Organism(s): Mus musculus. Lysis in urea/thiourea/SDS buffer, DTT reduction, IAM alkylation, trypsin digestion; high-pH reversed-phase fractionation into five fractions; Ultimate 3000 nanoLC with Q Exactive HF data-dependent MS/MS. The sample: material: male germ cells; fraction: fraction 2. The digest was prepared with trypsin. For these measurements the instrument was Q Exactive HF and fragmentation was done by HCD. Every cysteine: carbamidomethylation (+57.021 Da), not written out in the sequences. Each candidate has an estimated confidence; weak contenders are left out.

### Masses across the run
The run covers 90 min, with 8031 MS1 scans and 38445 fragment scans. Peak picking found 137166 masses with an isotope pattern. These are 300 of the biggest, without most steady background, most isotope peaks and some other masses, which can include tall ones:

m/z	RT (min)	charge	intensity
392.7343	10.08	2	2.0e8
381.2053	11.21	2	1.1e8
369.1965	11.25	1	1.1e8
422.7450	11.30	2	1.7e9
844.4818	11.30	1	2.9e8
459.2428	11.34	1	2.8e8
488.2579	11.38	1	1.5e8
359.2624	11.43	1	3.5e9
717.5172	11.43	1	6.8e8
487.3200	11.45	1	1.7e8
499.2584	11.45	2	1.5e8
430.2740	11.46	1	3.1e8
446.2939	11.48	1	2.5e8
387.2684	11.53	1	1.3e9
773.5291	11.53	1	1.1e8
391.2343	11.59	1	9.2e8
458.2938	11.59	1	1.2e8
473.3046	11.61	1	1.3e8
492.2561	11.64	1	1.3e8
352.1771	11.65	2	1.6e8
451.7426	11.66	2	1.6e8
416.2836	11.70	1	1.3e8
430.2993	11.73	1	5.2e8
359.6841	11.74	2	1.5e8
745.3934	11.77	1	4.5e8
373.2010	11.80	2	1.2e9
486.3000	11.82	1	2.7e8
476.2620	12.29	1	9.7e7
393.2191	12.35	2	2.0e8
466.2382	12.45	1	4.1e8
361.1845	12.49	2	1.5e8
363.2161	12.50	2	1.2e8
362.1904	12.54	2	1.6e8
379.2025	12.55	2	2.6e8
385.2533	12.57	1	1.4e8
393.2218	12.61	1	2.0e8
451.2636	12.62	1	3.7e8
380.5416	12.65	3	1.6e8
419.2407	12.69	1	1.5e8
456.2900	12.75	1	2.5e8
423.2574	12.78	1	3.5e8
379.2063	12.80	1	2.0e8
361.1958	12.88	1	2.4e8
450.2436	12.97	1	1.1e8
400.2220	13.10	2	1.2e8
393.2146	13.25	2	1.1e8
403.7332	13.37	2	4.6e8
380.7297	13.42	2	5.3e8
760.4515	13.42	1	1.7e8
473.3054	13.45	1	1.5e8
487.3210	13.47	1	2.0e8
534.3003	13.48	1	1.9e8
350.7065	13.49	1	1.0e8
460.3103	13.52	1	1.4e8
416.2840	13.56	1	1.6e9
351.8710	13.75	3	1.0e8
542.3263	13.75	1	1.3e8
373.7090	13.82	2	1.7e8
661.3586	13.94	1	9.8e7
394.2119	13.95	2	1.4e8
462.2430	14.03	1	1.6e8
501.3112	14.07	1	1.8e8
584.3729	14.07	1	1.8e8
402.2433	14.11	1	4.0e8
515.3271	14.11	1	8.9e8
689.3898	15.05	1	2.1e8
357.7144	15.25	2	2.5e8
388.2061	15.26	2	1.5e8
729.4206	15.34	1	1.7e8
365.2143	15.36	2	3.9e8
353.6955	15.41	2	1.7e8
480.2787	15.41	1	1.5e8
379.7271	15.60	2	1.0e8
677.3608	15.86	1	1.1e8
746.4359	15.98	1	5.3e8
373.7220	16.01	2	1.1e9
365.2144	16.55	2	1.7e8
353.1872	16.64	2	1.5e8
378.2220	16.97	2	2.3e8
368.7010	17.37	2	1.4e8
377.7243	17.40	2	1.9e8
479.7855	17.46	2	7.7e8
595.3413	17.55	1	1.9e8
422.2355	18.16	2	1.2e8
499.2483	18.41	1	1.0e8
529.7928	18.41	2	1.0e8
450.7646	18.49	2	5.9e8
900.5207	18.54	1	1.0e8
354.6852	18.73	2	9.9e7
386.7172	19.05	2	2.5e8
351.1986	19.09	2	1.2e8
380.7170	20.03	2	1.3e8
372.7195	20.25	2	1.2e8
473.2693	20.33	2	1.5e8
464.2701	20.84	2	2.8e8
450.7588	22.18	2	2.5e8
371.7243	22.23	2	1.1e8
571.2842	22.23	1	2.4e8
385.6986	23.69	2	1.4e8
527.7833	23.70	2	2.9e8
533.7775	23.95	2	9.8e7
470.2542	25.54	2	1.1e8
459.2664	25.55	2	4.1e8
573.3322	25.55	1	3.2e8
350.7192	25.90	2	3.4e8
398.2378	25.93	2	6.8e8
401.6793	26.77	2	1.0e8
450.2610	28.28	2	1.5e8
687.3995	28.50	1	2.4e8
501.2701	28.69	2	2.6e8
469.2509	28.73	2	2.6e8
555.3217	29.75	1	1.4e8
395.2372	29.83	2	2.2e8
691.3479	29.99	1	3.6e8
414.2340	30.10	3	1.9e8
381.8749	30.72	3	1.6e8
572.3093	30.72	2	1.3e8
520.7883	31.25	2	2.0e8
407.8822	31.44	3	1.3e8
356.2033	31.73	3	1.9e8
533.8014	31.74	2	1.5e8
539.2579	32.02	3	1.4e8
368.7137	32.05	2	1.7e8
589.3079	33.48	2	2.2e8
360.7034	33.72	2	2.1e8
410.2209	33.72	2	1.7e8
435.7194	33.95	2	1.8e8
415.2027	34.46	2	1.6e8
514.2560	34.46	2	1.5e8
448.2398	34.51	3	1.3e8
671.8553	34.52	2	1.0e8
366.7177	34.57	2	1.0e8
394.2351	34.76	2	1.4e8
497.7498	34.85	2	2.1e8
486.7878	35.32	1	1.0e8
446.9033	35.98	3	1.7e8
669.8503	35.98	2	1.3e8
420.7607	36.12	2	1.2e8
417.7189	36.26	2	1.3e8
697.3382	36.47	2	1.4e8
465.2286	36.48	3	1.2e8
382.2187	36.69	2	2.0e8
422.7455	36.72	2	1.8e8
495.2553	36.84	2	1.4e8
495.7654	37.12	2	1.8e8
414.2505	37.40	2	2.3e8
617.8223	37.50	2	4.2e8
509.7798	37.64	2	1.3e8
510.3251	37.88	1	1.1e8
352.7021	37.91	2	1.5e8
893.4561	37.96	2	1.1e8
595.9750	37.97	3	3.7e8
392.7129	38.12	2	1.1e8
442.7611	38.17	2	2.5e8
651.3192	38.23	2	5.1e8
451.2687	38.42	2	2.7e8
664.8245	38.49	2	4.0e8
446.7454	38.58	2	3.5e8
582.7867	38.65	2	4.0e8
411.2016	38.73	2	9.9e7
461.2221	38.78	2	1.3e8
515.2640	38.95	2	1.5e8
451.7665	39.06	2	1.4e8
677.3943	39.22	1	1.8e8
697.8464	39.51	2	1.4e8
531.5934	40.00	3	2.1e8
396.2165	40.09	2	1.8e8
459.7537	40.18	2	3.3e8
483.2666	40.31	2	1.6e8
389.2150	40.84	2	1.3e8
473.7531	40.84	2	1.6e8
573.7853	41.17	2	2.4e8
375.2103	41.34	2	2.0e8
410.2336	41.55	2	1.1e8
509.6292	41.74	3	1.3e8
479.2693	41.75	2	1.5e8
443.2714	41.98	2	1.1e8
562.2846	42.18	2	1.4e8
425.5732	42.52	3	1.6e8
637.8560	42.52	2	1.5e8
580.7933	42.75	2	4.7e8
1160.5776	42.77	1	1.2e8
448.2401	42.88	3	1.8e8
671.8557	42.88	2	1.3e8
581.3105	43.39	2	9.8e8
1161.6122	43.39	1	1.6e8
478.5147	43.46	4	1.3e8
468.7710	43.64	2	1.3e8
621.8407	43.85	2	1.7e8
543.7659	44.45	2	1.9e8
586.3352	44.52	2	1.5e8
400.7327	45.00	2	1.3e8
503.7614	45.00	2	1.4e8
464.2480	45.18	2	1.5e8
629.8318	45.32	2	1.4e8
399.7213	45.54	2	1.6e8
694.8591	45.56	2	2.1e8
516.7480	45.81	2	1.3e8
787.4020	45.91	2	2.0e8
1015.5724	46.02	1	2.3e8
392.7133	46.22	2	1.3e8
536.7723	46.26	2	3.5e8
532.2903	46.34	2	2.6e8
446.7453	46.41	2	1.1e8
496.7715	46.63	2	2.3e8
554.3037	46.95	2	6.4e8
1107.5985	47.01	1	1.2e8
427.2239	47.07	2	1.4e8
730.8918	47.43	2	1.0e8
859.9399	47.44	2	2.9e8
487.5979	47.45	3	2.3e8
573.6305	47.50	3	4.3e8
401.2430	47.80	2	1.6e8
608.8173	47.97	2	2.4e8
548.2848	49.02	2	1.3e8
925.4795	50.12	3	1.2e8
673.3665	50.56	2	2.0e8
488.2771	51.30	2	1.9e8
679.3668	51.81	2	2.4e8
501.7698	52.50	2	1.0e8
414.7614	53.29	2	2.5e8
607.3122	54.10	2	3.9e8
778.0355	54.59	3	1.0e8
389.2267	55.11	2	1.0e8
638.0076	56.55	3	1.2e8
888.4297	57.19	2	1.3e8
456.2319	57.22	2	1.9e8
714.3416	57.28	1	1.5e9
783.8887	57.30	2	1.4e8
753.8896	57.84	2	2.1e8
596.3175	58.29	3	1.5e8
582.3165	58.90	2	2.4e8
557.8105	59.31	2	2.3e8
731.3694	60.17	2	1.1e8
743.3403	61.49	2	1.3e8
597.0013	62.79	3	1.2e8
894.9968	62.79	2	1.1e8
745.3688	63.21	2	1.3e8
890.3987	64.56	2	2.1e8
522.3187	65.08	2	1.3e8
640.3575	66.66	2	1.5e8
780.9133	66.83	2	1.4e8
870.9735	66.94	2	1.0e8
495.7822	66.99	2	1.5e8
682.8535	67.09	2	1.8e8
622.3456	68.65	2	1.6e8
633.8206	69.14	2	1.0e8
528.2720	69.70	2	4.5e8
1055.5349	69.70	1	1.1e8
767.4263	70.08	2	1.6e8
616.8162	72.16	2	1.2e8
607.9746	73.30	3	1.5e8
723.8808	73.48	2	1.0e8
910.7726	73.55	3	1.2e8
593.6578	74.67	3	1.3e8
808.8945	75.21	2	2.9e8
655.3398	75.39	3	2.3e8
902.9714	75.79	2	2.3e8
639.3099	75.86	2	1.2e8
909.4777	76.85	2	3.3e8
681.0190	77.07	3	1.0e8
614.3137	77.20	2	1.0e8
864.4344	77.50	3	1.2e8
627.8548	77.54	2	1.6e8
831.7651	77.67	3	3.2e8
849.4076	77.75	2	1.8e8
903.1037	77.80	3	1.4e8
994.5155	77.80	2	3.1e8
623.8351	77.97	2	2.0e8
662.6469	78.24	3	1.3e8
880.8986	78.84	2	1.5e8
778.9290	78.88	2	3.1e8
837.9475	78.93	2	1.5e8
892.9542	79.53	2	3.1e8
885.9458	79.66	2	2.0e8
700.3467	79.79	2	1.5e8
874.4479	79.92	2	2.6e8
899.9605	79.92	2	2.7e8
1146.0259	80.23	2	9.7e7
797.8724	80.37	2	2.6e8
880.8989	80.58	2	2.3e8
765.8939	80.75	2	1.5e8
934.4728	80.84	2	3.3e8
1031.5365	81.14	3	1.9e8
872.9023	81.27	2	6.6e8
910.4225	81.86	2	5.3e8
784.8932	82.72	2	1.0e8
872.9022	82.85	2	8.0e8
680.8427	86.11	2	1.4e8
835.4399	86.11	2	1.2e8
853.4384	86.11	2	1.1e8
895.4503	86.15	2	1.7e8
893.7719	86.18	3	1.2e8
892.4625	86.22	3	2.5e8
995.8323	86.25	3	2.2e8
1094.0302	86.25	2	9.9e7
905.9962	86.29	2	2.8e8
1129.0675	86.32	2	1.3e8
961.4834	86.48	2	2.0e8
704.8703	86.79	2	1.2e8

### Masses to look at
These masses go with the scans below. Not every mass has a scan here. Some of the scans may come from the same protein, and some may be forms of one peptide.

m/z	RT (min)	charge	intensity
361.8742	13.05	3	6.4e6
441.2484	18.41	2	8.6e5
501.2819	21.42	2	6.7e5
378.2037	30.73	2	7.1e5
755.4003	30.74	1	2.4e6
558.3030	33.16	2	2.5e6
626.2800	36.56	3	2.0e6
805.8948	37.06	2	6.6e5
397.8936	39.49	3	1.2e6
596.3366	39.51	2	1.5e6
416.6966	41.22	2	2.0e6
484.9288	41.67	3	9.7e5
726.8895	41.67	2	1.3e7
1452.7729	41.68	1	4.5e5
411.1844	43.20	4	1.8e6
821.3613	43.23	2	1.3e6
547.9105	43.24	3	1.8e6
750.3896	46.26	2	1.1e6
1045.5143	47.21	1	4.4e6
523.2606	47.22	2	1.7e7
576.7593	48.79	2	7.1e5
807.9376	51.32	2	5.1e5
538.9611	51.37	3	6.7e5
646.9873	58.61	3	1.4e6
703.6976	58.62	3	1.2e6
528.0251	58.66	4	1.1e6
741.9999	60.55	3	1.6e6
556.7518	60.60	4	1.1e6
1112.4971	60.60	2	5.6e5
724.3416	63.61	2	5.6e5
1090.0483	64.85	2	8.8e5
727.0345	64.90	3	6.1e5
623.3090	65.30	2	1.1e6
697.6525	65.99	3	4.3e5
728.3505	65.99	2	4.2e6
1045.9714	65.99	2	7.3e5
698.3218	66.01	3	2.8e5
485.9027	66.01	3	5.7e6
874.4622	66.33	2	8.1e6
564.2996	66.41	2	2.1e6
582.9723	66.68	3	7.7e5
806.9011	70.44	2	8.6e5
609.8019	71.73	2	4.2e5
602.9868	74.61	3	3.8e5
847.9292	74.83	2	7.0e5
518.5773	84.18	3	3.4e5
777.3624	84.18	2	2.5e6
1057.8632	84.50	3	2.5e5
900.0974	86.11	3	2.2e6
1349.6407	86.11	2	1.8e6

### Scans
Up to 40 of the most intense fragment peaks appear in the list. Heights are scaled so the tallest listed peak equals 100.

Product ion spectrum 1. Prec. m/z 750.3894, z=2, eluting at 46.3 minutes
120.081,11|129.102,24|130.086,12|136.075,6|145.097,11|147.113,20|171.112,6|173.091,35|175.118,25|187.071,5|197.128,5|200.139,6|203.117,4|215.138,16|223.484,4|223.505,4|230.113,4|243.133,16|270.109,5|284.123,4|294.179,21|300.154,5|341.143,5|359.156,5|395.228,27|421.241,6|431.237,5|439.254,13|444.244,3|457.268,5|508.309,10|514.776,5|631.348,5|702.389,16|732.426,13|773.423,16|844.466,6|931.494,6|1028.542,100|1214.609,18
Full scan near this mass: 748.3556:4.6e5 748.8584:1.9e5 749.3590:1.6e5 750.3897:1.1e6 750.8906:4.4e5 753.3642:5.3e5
Candidate sequences:
1) TALGEPSAAASLAQGR 99%
Fragment ions: 145.097 [a2], 171.112 [internal-LG], 173.091 [b2], 175.118 [y1], 187.071 [internal-GE], 230.113 [internal-SAA], 284.123 [internal-GEP], 300.154 [internal-LGE], 431.237 [y4], 514.776 [y11^2], 631.348 [y6], 702.389 [y7], 773.423 [y8], 844.466 [y9], 931.494 [y10], 1028.542 [y11], 1214.609 [y13]

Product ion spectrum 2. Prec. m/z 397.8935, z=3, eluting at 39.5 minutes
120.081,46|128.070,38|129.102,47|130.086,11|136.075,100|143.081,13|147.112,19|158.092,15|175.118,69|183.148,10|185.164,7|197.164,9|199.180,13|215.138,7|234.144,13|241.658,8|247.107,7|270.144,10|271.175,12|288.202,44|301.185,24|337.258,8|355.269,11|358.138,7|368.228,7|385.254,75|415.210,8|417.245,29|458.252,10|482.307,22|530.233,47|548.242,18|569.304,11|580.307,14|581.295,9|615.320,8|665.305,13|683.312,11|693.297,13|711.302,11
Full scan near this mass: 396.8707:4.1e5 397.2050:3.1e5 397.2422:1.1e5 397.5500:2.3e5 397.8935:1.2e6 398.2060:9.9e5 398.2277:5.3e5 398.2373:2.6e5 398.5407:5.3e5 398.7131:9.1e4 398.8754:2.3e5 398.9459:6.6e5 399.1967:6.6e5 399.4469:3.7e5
Candidate sequences:
1) KLIEQYELR 99%
Fragment ions: 136.075 [immonium Y], 158.092 [y1-17], 175.118 [y1], 234.144 [b4-17^2], 271.175 [y2-17], 288.202 [y2], 337.258 [b3-18], 355.269 [b3], 417.245 [y3], 580.307 [y4]

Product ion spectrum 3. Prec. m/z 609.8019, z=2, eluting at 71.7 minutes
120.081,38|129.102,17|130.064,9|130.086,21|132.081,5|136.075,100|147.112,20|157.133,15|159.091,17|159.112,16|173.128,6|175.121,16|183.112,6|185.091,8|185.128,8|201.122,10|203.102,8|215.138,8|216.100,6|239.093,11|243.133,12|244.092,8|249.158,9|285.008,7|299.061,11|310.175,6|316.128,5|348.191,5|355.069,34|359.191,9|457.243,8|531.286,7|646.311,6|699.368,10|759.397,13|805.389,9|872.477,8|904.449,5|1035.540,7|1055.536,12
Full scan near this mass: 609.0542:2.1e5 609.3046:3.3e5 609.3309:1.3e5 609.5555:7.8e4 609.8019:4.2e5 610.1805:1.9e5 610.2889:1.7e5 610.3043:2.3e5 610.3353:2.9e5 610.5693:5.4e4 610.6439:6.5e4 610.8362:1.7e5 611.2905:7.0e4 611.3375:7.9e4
Candidate sequences:
1) YN(deam)GALLEFYK 98%
Fragment ions: 120.081 [immonium F], 129.102 [y1-18], 130.086 [y1-17], 136.075 [immonium Y], 147.112 [y1], 157.133 [internal-AL-28], 185.128 [internal-AL], 215.138 [internal-LE-28], 243.133 [internal-LE], 244.092 [internal-N(deam)GA], 310.175 [y2], 457.243 [y3], 699.368 [y5], 1055.536 [y9]

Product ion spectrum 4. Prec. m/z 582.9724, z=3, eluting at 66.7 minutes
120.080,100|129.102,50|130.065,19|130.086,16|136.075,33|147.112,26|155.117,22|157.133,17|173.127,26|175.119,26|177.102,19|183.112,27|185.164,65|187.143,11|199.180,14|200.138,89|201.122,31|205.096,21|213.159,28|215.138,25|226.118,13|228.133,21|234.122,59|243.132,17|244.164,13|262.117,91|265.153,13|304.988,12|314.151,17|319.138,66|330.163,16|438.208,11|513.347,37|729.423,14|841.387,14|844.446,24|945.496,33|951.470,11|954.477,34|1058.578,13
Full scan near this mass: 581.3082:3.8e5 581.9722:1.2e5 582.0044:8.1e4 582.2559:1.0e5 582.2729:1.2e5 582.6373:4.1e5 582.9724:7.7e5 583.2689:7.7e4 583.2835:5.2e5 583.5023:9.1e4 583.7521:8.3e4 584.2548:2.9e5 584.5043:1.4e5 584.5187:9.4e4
Candidate sequences:
1) NLMSLELTDTDIRPK selected as M+1 99%
Fragment ions: 129.102 [y1-18], 130.086 [y1-17], 147.112 [y1], 200.138 [a2], 228.133 [b2], 244.164 [y2], 330.163 [internal-SLE], 513.347 [y4], 729.423 [y6], 844.446 [y7], 945.496 [y8], 1058.578 [y9]

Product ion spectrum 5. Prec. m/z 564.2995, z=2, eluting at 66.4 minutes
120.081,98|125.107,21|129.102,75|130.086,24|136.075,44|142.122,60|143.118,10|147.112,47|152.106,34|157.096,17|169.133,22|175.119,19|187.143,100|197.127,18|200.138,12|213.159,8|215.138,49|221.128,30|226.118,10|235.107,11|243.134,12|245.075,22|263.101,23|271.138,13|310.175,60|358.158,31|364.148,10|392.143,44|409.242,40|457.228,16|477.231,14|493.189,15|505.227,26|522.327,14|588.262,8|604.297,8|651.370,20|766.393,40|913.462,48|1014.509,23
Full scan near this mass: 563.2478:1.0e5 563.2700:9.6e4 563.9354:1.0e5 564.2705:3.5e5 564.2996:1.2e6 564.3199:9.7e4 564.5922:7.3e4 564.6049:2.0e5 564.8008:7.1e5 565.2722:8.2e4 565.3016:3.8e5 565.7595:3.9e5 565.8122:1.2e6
Candidate sequences:
1) LTFDEIVYK 99%
Fragment ions: 120.081 [immonium F], 129.102 [y1-18], 130.086 [y1-17], 136.075 [immonium Y], 147.112 [y1], 187.143 [a2], 197.127 [b2-18], 213.159 [internal-IV], 215.138 [b2], 235.107 [internal-FD-28], 243.134 [internal-EI], 245.075 [internal-DE], 263.101 [internal-FD], 310.175 [y2], 358.158 [internal-DEI], 364.148 [internal-TFD], 392.143 [internal-FDE], 409.242 [y3], 457.228 [internal-DEIV], 477.231 [b4], 493.189 [internal-TFDE], 505.227 [internal-FDEI], 522.327 [y4], 588.262 [b5-18], 651.370 [y5], 766.393 [y6], 913.462 [y7], 1014.509 [y8]

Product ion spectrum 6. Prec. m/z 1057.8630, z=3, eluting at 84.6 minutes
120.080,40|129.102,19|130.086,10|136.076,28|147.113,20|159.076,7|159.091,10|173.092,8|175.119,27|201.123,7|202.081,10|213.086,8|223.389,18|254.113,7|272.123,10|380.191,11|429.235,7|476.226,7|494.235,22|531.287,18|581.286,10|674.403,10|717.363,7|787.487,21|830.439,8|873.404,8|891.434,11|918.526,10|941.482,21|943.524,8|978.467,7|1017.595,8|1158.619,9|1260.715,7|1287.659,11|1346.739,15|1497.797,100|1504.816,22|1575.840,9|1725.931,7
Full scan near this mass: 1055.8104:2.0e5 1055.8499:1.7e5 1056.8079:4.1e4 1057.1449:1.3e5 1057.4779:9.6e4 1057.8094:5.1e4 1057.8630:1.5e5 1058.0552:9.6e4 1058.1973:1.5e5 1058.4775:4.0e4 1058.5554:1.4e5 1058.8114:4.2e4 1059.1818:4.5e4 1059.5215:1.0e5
Candidate sequences:
1) EHLNPQTASGSTEATAAGTSELVMLSLDLVK selected as M+1 90%
Fragment ions: 129.102 [y1-18], 130.086 [y1-17], 147.113 [y1], 380.191 [b3], 476.226 [b4-18], 494.235 [b4], 674.403 [y6], 787.487 [y7], 873.404 [b8-18], 891.434 [b8], 918.526 [y8], 978.467 [b9], 1017.595 [y9], 1346.739 [y12], 1504.816 [y14], 1575.840 [y15]

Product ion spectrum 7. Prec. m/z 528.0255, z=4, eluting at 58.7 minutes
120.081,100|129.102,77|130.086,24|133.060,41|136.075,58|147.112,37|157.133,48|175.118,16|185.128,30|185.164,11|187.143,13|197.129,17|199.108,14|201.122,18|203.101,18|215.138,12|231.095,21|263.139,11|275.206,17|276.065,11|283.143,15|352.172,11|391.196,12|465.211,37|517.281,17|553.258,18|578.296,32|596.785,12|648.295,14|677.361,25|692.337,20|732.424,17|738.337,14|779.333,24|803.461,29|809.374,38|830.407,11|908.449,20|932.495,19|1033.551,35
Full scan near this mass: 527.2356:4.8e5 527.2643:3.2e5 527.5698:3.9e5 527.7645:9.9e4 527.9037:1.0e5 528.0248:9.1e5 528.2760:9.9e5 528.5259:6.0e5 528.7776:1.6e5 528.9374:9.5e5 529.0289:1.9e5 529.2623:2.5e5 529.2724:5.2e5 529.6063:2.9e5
Candidate sequences:
1) FDKEQMIALTEANETLKK 99%
Fragment ions: 120.081 [immonium F], 129.102 [y1-18], 130.086 [y1-17], 147.112 [y1], 275.206 [y2], 391.196 [b3], 517.281 [y9^2], 648.295 [b5], 732.424 [y6], 779.333 [b6], 803.461 [y7], 932.495 [y8], 1033.551 [y9]

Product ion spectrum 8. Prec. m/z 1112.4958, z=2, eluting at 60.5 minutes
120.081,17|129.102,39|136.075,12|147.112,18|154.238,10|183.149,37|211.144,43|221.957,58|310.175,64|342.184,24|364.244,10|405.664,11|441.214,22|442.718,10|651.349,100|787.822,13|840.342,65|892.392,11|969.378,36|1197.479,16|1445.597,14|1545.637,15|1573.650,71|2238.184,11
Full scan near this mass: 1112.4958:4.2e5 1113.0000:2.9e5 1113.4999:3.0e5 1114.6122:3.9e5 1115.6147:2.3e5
Candidate sequences:
1) RGHNEMDEPMFTQPLMYK 90%
Fragment ions: 120.081 [immonium F], 129.102 [y1-18], 136.075 [immonium Y], 147.112 [y1], 183.149 [internal-PL-28], 211.144 [internal-PL], 310.175 [y2], 342.184 [internal-PLM], 441.214 [y3], 651.349 [y5], 840.342 [b7], 892.392 [b15^2], 969.378 [b8], 1197.479 [b10], 1445.597 [b12], 1573.650 [b13]

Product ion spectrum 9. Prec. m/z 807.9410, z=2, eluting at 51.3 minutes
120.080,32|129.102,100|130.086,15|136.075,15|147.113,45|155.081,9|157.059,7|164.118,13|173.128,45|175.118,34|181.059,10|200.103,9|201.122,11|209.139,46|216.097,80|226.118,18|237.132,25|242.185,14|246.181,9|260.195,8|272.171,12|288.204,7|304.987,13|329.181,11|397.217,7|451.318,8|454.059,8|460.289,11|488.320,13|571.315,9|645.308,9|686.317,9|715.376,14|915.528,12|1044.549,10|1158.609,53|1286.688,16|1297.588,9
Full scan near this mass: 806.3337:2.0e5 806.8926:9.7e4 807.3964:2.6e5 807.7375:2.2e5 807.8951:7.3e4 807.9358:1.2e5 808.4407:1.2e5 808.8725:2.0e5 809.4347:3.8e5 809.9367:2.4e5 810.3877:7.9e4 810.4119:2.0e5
Candidate sequences:
1) SQIKNEINIDTLAR 99%
Fragment ions: 175.118 [y1], 216.097 [b2], 329.181 [b3], 460.289 [y4], 571.315 [b5], 915.528 [y8], 1044.549 [y9], 1158.609 [y10], 1286.688 [y11]

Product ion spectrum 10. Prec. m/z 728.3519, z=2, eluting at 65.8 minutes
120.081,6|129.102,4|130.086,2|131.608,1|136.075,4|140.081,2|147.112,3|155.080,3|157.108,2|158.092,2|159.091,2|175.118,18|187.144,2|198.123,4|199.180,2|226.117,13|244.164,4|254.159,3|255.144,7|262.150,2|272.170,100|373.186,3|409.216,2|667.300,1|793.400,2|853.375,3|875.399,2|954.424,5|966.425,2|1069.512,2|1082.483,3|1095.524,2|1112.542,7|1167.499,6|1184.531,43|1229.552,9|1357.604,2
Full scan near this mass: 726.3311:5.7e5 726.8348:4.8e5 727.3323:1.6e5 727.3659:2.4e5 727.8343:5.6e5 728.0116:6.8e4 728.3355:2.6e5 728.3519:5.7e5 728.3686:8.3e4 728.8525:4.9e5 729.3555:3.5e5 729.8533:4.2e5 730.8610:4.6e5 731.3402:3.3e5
Candidate sequences:
1) RGFGFVEFEDPR 90%
Fragment ions: 120.081 [immonium F], 157.108 [y1-18], 158.092 [y1-17], 175.118 [y1], 254.159 [y2-18], 255.144 [y2-17], 272.170 [y2], 793.400 [b7], 1069.512 [b9], 1095.524 [y9], 1167.499 [b10-17], 1184.531 [b10]

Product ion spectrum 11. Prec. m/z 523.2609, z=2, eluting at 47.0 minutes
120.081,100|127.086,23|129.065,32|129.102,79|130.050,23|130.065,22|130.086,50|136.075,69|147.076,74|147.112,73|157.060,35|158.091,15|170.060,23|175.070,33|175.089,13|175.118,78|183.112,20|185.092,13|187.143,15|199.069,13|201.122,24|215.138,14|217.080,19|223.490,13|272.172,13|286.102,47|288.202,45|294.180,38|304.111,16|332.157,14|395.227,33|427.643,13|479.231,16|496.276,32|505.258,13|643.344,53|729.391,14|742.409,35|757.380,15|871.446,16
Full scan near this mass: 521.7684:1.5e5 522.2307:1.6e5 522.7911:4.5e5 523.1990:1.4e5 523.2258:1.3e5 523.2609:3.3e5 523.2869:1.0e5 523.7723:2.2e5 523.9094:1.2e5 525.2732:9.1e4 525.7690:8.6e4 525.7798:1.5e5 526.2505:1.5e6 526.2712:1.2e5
Candidate sequences:
1) SSEVFTTFK 99%
Fragment ions: 120.081 [immonium F], 129.102 [y1-18], 130.086 [y1-17], 147.076 [a2], 147.112 [y1], 157.060 [b2-18], 175.070 [b2], 199.069 [internal-SE-18], 217.080 [internal-SE], 286.102 [b3-18], 294.180 [y2], 304.111 [b3], 395.227 [y3], 496.276 [y4], 643.344 [y5], 742.409 [y6], 871.446 [y7]

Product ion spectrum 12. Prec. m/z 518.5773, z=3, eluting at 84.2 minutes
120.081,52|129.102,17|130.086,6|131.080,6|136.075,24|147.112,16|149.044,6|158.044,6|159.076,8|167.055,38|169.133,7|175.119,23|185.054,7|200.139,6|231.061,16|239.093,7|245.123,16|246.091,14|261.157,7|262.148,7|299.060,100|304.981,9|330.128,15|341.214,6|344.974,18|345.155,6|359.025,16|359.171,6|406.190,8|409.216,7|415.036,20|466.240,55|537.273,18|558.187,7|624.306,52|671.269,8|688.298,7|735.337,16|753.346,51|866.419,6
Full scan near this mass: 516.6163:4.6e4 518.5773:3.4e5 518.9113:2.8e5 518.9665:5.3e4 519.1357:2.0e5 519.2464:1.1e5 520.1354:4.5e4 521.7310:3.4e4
Candidate sequences:
1) N(deam)DVMNLLESAGFSR 95%
Fragment ions: 120.081 [immonium F], 131.080 [internal-SA-28], 159.076 [internal-SA], 175.119 [y1], 231.061 [b2], 245.123 [y2-17], 246.091 [internal-MN], 262.148 [y2], 330.128 [b3], 341.214 [internal-NLL], 345.155 [internal-VMN], 359.171 [internal-MNL], 409.216 [y3], 466.240 [y4], 537.273 [y5], 558.187 [b5-17], 624.306 [y6], 671.269 [b6-17], 688.298 [b6], 735.337 [y7-18], 753.346 [y7]

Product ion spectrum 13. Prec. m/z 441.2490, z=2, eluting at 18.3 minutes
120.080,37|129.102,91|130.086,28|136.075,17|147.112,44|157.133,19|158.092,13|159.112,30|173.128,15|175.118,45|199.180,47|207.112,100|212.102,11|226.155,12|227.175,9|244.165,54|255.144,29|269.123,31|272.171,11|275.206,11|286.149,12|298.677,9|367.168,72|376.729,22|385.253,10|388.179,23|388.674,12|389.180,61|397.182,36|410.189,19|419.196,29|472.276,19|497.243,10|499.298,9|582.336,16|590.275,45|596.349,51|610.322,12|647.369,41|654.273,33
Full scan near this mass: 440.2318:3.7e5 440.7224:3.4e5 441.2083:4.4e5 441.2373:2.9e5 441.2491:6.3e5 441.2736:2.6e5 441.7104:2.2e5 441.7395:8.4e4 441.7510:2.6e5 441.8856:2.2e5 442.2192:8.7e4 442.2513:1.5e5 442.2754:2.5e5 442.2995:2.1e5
Candidate sequences:
1) ERPNLPR 99%
Fragment ions: 158.092 [y1-17], 175.118 [y1], 255.144 [y2-17], 269.123 [b2-17], 272.171 [y2], 286.149 [b2], 298.677 [y5^2], 376.729 [y6^2], 385.253 [y3], 497.243 [b4], 499.298 [y4], 582.336 [a5], 596.349 [y5], 610.322 [b5]

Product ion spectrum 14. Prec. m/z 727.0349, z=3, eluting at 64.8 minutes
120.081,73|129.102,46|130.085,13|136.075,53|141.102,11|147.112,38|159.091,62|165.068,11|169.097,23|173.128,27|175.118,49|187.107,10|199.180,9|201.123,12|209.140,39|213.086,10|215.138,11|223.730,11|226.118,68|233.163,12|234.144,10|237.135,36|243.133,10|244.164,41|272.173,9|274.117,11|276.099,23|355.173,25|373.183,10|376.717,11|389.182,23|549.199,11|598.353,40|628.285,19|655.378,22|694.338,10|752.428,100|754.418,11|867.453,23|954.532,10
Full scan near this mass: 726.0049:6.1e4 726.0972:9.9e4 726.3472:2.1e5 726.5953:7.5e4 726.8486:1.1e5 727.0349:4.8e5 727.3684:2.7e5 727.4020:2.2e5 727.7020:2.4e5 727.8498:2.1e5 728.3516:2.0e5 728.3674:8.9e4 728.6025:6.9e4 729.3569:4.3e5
Candidate sequences:
1) VSWLEGQPQSTVDPGPPGLSK 90%
Fragment ions: 129.102 [y1-18], 130.085 [y1-17], 147.112 [y1], 159.091 [immonium W], 169.097 [b2-18], 187.107 [b2], 234.144 [y2], 355.173 [b3-18], 373.183 [b3], 376.717 [y8^2], 598.353 [y6], 655.378 [y7], 752.428 [y8], 867.453 [y9]

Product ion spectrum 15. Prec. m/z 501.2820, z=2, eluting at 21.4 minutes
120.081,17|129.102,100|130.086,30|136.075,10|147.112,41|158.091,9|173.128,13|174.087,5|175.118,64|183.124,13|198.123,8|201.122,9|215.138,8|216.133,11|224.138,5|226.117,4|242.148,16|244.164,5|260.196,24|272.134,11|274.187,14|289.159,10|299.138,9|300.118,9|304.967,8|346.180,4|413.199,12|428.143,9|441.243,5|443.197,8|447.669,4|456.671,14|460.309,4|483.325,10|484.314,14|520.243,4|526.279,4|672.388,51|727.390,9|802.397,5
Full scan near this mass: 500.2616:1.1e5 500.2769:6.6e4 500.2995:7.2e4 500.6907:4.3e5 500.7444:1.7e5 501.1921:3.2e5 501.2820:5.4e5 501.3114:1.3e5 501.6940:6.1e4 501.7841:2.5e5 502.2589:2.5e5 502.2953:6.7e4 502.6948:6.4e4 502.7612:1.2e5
Candidate sequences:
1) NSKPDSLLK 80%
Fragment ions: 129.102 [y1-18], 130.086 [y1-17], 147.112 [y1], 174.087 [a2], 260.196 [y2], 300.118 [internal-PDS], 460.309 [y4], 672.388 [y6]

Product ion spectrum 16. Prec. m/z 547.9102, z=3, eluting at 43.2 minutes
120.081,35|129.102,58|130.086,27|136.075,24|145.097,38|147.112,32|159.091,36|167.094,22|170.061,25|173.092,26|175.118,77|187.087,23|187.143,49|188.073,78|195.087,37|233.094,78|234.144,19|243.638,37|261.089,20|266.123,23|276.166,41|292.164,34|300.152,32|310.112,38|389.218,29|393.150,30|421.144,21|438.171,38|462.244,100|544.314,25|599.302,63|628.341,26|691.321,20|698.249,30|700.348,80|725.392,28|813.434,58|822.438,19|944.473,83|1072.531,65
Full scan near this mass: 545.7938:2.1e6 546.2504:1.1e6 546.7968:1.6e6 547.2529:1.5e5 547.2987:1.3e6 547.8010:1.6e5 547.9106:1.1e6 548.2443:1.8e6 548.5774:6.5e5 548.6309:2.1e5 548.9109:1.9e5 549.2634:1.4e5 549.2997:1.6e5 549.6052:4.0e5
Candidate sequences:
1) MEDGHQMLTHWTR 99%
Fragment ions: 159.091 [immonium W], 167.094 [internal-GH-28], 175.118 [y1], 195.087 [internal-GH], 233.094 [a2], 261.089 [b2], 266.123 [internal-HQ], 276.166 [y2], 300.152 [y4^2], 310.112 [internal-DGH], 438.171 [internal-DGHQ], 462.244 [y3], 599.302 [y4], 691.321 [y11^2], 698.249 [b6], 700.348 [y5], 813.434 [y6], 944.473 [y7], 1072.531 [y8]

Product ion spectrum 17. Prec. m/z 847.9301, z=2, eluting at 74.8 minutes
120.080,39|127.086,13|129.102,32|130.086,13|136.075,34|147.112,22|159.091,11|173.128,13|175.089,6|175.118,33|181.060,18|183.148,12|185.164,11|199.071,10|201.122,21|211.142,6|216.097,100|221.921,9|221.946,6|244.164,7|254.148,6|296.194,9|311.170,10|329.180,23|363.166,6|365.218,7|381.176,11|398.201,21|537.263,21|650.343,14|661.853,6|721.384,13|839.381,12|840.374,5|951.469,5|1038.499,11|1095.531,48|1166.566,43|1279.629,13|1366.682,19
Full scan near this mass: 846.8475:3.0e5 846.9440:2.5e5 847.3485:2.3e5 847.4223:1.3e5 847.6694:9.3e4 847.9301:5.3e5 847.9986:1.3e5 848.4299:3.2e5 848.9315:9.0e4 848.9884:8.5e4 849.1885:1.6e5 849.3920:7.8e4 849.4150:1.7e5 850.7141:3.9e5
Candidate sequences:
1) SQLSLAGSTEALGDAFK 99%
Fragment ions: 120.080 [immonium F], 129.102 [y1-18], 130.086 [y1-17], 147.112 [y1], 173.128 [internal-LS-28], 199.071 [b2-17], 201.122 [internal-LS], 216.097 [b2], 311.170 [b3-18], 329.180 [b3], 365.218 [y3], 398.201 [b4-18], 537.263 [y5], 650.343 [y6], 721.384 [y7], 951.469 [y9], 1038.499 [y10], 1095.531 [y11], 1166.566 [y12], 1279.629 [y13], 1366.682 [y14]

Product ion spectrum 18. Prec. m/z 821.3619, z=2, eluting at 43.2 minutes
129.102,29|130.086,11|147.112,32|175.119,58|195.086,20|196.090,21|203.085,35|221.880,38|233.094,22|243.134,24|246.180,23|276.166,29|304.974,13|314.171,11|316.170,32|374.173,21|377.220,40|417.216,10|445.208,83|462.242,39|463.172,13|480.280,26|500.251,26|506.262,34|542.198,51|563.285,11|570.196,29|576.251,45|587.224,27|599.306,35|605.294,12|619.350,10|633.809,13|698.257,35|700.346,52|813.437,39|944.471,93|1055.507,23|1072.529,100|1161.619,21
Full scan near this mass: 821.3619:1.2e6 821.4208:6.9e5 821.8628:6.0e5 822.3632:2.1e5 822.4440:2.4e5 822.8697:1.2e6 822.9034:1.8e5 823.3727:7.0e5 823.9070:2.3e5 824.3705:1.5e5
The same neutral mass as scan 16, at another charge and at about the same time. The peaks in common include scan 16's y1, y2, y3, y4, y5, y6, y7 and y8.
Candidate sequences:
1) MEDGHQMLTHWTR 99%
Fragment ions: 175.119 [y1], 195.086 [internal-GH], 233.094 [a2], 276.166 [y2], 462.242 [y3], 463.172 [b8-17^2], 542.198 [a5], 570.196 [b5], 599.306 [y4], 605.294 [y9^2], 633.809 [y10^2], 698.257 [b6], 700.346 [y5], 813.437 [y6], 944.471 [y7], 1055.507 [y8-17], 1072.529 [y8]

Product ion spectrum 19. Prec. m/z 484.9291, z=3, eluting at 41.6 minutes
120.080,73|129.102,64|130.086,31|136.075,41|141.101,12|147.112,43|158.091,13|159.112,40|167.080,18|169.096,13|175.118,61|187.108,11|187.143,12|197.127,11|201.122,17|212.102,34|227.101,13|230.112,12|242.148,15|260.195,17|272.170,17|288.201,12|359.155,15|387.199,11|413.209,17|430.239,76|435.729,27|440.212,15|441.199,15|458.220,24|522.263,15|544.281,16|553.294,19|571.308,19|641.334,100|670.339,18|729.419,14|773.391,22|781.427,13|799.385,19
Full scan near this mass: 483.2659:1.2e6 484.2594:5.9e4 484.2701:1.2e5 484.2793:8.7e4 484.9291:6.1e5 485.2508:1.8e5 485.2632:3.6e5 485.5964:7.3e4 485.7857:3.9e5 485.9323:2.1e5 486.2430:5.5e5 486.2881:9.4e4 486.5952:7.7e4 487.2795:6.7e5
Candidate sequences:
1) QTEVLLQPNPSAR 99%
Fragment ions: 158.091 [y1-17], 175.118 [y1], 212.102 [b2-18], 230.112 [b2], 242.148 [internal-LQ], 359.155 [b3], 413.209 [y4-17], 430.239 [y4], 440.212 [b4-18], 441.199 [b4-17], 458.220 [b4], 544.281 [y5], 553.294 [b5-18], 571.308 [b5], 641.334 [y6]

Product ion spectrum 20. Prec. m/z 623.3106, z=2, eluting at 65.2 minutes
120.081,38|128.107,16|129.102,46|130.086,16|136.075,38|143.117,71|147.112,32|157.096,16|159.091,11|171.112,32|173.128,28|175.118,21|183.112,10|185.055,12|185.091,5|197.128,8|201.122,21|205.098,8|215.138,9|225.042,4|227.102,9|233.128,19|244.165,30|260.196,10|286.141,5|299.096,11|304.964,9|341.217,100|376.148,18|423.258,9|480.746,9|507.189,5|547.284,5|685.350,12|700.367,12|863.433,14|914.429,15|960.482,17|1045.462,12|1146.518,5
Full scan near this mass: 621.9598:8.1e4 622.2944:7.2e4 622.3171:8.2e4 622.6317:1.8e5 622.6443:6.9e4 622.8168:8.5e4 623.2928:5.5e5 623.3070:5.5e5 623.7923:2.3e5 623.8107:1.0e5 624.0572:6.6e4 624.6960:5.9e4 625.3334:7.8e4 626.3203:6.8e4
Candidate sequences:
1) GLDPYN(deam)MLPPK 95%
Fragment ions: 129.102 [y1-18], 130.086 [y1-17], 136.075 [immonium Y], 143.117 [a2], 147.112 [y1], 171.112 [b2], 244.165 [y2], 286.141 [b3], 341.217 [y3], 376.148 [internal-DPY], 480.746 [y8^2], 507.189 [internal-PYN(deam)M], 700.367 [y6], 863.433 [y7], 960.482 [y8]

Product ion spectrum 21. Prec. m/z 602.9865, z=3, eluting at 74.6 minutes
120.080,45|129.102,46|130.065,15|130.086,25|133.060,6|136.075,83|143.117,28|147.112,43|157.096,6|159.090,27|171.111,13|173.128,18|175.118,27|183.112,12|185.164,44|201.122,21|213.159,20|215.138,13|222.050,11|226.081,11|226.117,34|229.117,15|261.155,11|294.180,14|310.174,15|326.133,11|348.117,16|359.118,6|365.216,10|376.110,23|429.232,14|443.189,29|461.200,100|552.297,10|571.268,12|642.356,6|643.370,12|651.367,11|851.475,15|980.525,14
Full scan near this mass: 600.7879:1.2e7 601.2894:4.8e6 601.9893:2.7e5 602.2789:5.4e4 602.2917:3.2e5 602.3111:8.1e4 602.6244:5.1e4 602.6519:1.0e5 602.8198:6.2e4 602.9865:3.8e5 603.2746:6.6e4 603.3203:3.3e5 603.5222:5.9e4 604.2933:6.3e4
Candidate sequences:
1) LVEDNPSSLSLVEIYK selected as M+1 90%
Fragment ions: 129.102 [y1-18], 130.086 [y1-17], 136.075 [immonium Y], 147.112 [y1], 185.164 [a2], 213.159 [b2], 310.174 [y2], 359.118 [internal-EDN], 429.232 [internal-SLVE], 552.297 [y4], 571.268 [b5], 651.367 [y5], 851.475 [y7]

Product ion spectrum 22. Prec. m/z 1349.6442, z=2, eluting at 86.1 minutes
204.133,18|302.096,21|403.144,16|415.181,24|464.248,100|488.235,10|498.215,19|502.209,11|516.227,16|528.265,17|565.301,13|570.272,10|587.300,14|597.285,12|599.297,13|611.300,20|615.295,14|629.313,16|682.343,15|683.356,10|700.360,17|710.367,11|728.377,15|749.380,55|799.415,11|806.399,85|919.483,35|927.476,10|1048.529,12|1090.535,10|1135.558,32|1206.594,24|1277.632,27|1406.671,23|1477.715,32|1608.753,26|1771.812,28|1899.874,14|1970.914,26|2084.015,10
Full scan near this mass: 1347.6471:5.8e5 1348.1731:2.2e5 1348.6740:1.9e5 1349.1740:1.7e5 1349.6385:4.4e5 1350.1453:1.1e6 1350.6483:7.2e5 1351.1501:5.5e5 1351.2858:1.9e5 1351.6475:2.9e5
Candidate sequences:
1) VTN(deam)GELLAQYMAEAASELGPSTPYGK 90%
Fragment ions: 204.133 [y2], 302.096 [internal-N(deam)GE], 403.144 [internal-TN(deam)GE], 415.181 [internal-N(deam)GEL], 464.248 [y4], 502.209 [b5], 565.301 [y5], 587.300 [a6], 597.285 [b6-18], 615.295 [b6], 710.367 [b7-18], 728.377 [b7], 749.380 [y7], 799.415 [b8], 806.399 [y8], 919.483 [y9], 927.476 [b9], 1048.529 [y10], 1090.535 [b10], 1135.558 [y11], 1206.594 [y12], 1277.632 [y13], 1406.671 [y14], 1477.715 [y15], 1608.753 [y16], 1771.812 [y17], 1899.874 [y18], 1970.914 [y19]

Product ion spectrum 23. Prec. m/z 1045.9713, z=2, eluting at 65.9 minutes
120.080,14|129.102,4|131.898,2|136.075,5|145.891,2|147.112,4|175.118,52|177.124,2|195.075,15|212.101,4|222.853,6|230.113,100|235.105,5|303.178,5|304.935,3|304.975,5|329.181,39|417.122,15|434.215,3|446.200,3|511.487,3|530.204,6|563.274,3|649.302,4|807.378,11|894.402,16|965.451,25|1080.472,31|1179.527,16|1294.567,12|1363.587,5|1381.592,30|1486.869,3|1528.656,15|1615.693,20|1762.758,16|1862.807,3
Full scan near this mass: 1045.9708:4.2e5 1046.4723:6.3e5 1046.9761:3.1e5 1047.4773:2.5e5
Candidate sequences:
1) TQVFSFSDVDASSATNMQR 99%
Fragment ions: 120.080 [immonium F], 175.118 [y1], 212.101 [b2-18], 230.113 [b2], 235.105 [internal-FS], 303.178 [y2], 329.181 [b3], 434.215 [y3], 563.274 [b5], 649.302 [y5], 807.378 [y7], 894.402 [y8], 965.451 [y9], 1080.472 [y10], 1179.527 [y11], 1294.567 [y12], 1363.587 [y13-18], 1381.592 [y13], 1528.656 [y14], 1615.693 [y15], 1762.758 [y16]

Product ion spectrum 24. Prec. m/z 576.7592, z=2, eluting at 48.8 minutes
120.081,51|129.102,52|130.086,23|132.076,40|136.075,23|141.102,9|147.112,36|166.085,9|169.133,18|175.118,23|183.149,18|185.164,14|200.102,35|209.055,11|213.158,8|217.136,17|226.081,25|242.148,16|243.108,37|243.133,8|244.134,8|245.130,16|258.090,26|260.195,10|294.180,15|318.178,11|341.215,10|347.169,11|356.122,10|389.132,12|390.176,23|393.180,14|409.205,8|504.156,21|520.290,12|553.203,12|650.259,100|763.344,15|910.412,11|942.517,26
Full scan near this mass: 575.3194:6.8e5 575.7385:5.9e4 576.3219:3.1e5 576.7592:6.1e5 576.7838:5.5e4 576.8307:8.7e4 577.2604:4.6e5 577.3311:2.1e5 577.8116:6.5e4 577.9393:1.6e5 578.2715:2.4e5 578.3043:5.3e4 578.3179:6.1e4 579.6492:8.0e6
Candidate sequences:
1) NQFIPCMDK 99%
Fragment ions: 120.081 [immonium F], 129.102 [y1-18], 130.086 [y1-17], 147.112 [y1], 226.081 [b2-17], 243.108 [b2], 258.090 [internal-PC], 389.132 [internal-PCM], 390.176 [b3], 393.180 [y3], 504.156 [internal-PCMD], 553.203 [y4], 650.259 [y5], 763.344 [y6], 910.412 [y7]

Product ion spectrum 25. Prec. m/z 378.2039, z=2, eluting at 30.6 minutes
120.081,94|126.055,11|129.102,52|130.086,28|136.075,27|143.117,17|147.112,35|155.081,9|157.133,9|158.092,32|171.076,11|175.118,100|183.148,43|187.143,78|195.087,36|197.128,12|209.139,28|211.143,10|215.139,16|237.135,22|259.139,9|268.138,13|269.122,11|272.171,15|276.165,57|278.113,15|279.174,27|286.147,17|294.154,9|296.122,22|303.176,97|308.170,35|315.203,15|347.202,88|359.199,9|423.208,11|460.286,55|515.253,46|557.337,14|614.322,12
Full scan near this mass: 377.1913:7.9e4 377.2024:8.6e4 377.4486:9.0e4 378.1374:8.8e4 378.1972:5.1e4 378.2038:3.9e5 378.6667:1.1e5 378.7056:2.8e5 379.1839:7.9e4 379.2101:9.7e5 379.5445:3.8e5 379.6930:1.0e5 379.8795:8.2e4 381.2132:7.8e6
Candidate sequences:
1) (pyro)-QSPLATR 99%
Fragment ions: 158.092 [y1-17], 171.076 [a2], 175.118 [y1], 259.139 [y2-17], 276.165 [y2], 278.113 [b3-18], 279.174 [y5^2], 296.122 [b3], 347.202 [y3], 460.286 [y4], 557.337 [y5]

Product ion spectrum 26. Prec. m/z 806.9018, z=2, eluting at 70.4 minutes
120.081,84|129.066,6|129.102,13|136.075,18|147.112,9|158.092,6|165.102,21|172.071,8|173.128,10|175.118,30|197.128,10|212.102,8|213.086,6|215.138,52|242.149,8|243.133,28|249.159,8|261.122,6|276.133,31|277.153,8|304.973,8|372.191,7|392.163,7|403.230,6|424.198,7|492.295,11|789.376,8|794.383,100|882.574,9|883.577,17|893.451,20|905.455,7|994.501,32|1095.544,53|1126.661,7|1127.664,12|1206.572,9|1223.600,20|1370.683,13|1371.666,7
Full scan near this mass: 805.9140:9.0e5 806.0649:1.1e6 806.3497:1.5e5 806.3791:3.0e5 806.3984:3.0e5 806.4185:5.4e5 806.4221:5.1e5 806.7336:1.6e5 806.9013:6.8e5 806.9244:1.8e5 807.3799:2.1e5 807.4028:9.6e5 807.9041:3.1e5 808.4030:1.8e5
Candidate sequences:
1) EIFQTTVPYMVER 99%
Fragment ions: 120.081 [immonium F], 136.075 [immonium Y], 158.092 [y1-17], 175.118 [y1], 197.128 [internal-VP], 215.138 [a2], 243.133 [b2], 261.122 [internal-PY], 276.133 [internal-FQ], 372.191 [b3-18], 392.163 [internal-PYM], 403.230 [y3], 794.383 [y6], 893.451 [y7], 994.501 [y8], 1095.544 [y9], 1206.572 [y10-17], 1223.600 [y10], 1370.683 [y11]

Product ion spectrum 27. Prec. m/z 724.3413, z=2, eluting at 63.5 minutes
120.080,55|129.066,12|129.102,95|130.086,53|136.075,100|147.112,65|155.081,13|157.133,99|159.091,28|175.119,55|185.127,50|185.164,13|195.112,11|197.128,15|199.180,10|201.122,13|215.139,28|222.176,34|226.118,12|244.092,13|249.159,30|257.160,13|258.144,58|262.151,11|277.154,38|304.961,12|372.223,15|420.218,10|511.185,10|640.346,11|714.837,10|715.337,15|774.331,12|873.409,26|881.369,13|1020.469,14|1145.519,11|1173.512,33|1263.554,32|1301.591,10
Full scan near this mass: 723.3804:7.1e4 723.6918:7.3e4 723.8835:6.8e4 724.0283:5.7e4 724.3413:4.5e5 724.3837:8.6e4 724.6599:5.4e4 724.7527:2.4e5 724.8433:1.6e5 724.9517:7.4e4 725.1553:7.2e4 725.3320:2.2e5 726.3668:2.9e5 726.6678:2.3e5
Candidate sequences:
1) ALDQFVNFSEQK, carrying a sodium ion in place of a proton (+21.982 Da) at an undetermined site 90%
Fragment ions: 120.080 [immonium F], 129.102 [y1-18], 130.086 [y1-17], 147.112 [y1], 157.133 [a2], 185.127 [b2], 244.092 [internal-DQ], 257.160 [y2-18], 258.144 [y2-17], 715.337 [precursor-18^2], 774.331 [y6], 873.409 [y7], 1020.469 [y8], 1145.519 [a10], 1173.512 [b10], 1263.554 [y10]

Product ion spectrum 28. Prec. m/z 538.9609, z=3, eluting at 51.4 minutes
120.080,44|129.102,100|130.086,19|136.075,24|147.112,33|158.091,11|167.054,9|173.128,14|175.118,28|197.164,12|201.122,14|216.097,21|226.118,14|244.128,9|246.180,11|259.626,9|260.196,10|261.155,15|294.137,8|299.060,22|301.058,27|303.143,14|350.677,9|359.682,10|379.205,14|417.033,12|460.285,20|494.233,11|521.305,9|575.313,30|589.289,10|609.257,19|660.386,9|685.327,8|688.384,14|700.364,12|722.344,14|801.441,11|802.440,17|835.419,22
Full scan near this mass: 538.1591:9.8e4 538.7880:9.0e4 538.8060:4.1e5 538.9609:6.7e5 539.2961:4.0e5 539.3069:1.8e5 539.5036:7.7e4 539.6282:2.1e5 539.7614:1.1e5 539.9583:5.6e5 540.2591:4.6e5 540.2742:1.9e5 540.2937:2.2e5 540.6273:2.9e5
Same neutral mass as scan 9, at another charge and at about the same time. Recurring here: that scan's b2, y1 and y4.
Candidate sequences:
1) SQIKNEINIDTLAR 90%
Fragment ions: 158.091 [y1-17], 175.118 [y1], 216.097 [b2], 460.285 [y4], 575.313 [y5], 700.364 [b6], 802.440 [y7]

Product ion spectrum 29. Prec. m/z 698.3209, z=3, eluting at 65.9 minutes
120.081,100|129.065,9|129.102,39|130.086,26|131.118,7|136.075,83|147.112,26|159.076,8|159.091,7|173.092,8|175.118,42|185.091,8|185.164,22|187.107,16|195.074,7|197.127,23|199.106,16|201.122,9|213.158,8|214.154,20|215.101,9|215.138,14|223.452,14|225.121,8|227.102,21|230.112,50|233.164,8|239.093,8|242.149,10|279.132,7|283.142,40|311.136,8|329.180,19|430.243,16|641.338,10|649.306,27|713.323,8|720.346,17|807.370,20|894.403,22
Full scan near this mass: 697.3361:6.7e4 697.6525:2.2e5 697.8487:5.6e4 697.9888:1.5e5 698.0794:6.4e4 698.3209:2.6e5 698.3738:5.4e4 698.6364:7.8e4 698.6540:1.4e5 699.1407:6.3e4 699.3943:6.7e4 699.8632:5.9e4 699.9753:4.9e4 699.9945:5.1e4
Candidate sequences:
1) TQVFSFSDVDASSATNMQR selected as M+2 90%
Fragment ions: 120.081 [immonium F], 175.118 [y1], 230.112 [b2], 329.180 [b3], 649.306 [y5], 720.346 [y6], 807.370 [y7], 894.403 [y8]

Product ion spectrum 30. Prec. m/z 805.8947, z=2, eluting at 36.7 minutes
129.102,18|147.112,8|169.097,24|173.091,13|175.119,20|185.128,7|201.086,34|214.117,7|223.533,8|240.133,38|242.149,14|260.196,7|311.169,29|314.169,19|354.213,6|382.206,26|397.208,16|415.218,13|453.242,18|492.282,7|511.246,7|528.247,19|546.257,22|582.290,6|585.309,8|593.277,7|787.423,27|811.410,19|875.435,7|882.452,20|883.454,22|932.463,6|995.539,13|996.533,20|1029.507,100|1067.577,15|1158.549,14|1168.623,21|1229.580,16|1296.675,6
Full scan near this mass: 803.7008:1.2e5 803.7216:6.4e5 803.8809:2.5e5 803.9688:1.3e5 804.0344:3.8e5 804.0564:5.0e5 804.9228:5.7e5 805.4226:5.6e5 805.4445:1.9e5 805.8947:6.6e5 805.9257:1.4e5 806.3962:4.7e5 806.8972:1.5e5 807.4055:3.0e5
Candidate sequences:
1) PAAAAAEPGPPASSFGGR 99%
Fragment ions: 169.097 [b2], 173.091 [internal-AE-28], 175.119 [y1], 201.086 [internal-AE], 214.117 [internal-AAA], 240.133 [b3], 311.169 [b4], 354.213 [a5], 382.206 [b5], 453.242 [b6], 582.290 [b7], 875.435 [y9], 932.463 [y10], 1029.507 [y11], 1158.549 [y12], 1229.580 [y13]

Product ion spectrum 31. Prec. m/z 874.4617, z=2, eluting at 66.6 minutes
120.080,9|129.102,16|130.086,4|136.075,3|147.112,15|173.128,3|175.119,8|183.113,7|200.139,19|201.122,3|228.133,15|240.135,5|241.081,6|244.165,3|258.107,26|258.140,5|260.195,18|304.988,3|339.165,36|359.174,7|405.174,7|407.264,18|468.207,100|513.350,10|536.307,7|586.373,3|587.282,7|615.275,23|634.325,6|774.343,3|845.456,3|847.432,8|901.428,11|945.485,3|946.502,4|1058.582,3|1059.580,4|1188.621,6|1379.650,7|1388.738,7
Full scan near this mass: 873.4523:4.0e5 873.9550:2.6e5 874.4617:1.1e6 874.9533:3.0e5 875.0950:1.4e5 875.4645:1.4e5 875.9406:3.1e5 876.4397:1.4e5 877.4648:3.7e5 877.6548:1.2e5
Candidate sequences:
1) NLMSLELTDTDIRPK selected as M+2 90%
Fragment ions: 129.102 [y1-18], 130.086 [y1-17], 147.112 [y1], 200.139 [a2], 228.133 [b2], 244.165 [y2], 359.174 [b3], 513.350 [y4], 1058.582 [y9], 1059.580 [y9 13C]

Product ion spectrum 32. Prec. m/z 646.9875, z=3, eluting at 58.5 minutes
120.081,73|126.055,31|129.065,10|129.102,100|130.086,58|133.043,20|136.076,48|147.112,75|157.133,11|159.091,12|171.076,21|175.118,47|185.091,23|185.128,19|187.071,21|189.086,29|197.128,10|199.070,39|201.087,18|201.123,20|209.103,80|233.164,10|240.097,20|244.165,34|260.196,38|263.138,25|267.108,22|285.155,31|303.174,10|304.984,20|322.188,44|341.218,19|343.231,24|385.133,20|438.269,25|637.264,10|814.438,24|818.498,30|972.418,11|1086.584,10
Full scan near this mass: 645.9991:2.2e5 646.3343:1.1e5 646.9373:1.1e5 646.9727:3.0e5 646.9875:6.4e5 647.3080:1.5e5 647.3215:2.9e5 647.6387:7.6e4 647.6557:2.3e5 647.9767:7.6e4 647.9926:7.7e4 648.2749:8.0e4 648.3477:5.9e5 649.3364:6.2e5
Candidate sequences:
1) ESEGALHEHMTSLASVLK 60%
Fragment ions: 129.102 [y1-18], 130.086 [y1-17], 147.112 [y1], 189.086 [a2], 199.070 [b2-18], 260.196 [y2], 322.188 [internal-ALH], 385.133 [b4-18], 818.498 [y8], 972.418 [b9-18], 1086.584 [y10]

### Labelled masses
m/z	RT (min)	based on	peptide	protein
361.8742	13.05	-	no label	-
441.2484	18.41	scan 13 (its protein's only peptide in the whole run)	ERPNLPR	Trabd (rests on one peptide)
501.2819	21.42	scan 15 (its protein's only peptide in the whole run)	NSKPDSLLK (uncertain)	Phf2, if the peptide is right (rests on one peptide)
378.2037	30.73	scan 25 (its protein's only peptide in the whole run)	(pyro)-QSPLATR	Pex14 (or a close relative) (rests on one peptide)
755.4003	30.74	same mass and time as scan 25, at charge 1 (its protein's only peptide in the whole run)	(pyro)-QSPLATR	Pex14 (or a close relative) (rests on one peptide)
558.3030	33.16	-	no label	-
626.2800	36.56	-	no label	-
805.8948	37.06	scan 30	PAAAAAEPGPPASSFGGR	Ccdc71l
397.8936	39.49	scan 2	KLIEQYELR	Txlna
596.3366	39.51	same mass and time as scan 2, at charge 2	KLIEQYELR	Txlna
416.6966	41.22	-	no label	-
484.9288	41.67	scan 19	QTEVLLQPNPSAR	Sh3glb2
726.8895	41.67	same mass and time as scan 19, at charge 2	QTEVLLQPNPSAR	Sh3glb2
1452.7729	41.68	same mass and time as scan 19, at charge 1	QTEVLLQPNPSAR	Sh3glb2
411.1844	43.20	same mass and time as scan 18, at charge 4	MEDGHQMLTHWTR	Trrap
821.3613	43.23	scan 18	MEDGHQMLTHWTR	Trrap
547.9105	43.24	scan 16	MEDGHQMLTHWTR	Trrap
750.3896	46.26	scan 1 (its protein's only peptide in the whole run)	TALGEPSAAASLAQGR	Ice1 (rests on one peptide)
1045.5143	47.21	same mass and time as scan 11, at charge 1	SSEVFTTFK	Txlna
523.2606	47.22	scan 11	SSEVFTTFK	Txlna
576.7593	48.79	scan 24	NQFIPCMDK	Trrap
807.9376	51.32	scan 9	SQIKNEINIDTLAR	Emc1
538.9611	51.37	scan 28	SQIKNEINIDTLAR	Emc1
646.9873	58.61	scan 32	ESEGALHEHMTSLASVLK (uncertain)	Arih2, if the peptide is right
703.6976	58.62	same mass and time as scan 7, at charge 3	FDKEQMIALTEANETLKK	Golga3
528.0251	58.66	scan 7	FDKEQMIALTEANETLKK	Golga3
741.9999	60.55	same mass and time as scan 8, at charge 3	RGHNEMDEPMFTQPLMYK	Ogdhl
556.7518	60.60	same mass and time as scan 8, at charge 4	RGHNEMDEPMFTQPLMYK	Ogdhl
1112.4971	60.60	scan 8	RGHNEMDEPMFTQPLMYK	Ogdhl
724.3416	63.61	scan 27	ALDQFVNFSEQK with a sodium ion in place of a proton (+21.982 Da); the site is not settled	Smc3
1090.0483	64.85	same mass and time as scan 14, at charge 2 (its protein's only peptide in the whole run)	VSWLEGQPQSTVDPGPPGLSK	Dnajc17 (rests on one peptide)
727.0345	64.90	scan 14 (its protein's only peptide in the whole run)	VSWLEGQPQSTVDPGPPGLSK	Dnajc17 (rests on one peptide)
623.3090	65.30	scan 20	GLDPYN(deam)MLPPK	Cox5b
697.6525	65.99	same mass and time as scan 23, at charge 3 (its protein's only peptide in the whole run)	TQVFSFSDVDASSATNMQR	Fastkd2 (rests on one peptide)
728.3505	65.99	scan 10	RGFGFVEFEDPR	Srsf5
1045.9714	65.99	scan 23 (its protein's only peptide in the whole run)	TQVFSFSDVDASSATNMQR	Fastkd2 (rests on one peptide)
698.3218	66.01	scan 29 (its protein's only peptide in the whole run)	TQVFSFSDVDASSATNMQR selected as M+2	Fastkd2 (rests on one peptide)
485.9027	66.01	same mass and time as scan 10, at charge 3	RGFGFVEFEDPR	Srsf5
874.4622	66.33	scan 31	NLMSLELTDTDIRPK selected as M+2	Dzip3
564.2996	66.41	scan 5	LTFDEIVYK	Dzip3
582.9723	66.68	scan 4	NLMSLELTDTDIRPK selected as M+1	Dzip3
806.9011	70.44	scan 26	EIFQTTVPYMVER	Trrap
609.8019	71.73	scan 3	YN(deam)GALLEFYK	Dzip3
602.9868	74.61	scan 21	LVEDNPSSLSLVEIYK selected as M+1	Trrap
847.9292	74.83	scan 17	SQLSLAGSTEALGDAFK	Ccdc71l
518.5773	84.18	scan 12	N(deam)DVMNLLESAGFSR	Smc3
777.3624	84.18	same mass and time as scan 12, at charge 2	N(deam)DVMNLLESAGFSR	Smc3
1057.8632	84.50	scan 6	EHLNPQTASGSTEATAAGTSELVMLSLDLVK selected as M+1	Trrap
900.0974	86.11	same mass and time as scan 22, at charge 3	VTN(deam)GELLAQYMAEAASELGPSTPYGK	Sh3glb2
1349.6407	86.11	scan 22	VTN(deam)GELLAQYMAEAASELGPSTPYGK	Sh3glb2

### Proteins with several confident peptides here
- Scans 2 and 11: 2 peptides of Alpha-taxilin (Txlna, Q6PAM1). These scans cover residues 311-319 and 404-412 of its 554 residues.
- Scans 3, 4, 5 and 31: 3 peptides of E3 ubiquitin-protein ligase DZIP3 (Dzip3, Q7TPV2). These scans cover residues 196-205, 359-373 and 1073-1081 of its 1204 residues.
- Scans 6, 16, 18, 21, 24 and 26: 5 peptides of Transformation/transcription domain-associated protein (Trrap, A0A1D5RLL4). These scans cover residues 345-353, 650-662, 1936-1948, 2302-2332 and 3583-3598 of its 3859 residues.
- Scans 12 and 27: 2 peptides of Structural maintenance of chromosomes protein 3 (Smc3, Q9CW03). These scans cover residues 119-132 and 986-997 of its 1217 residues.
- Scans 17 and 30: 2 peptides of Coiled-coil domain containing 71 like (Ccdc71l, E9Q4T4). These scans cover residues 40-56 and 141-158 of its 218 residues.
- Scans 19 and 22: 2 peptides of Endophilin-B2 (Sh3glb2, Q8R3V5). These scans cover residues 59-71 and 88-113 of its 400 residues.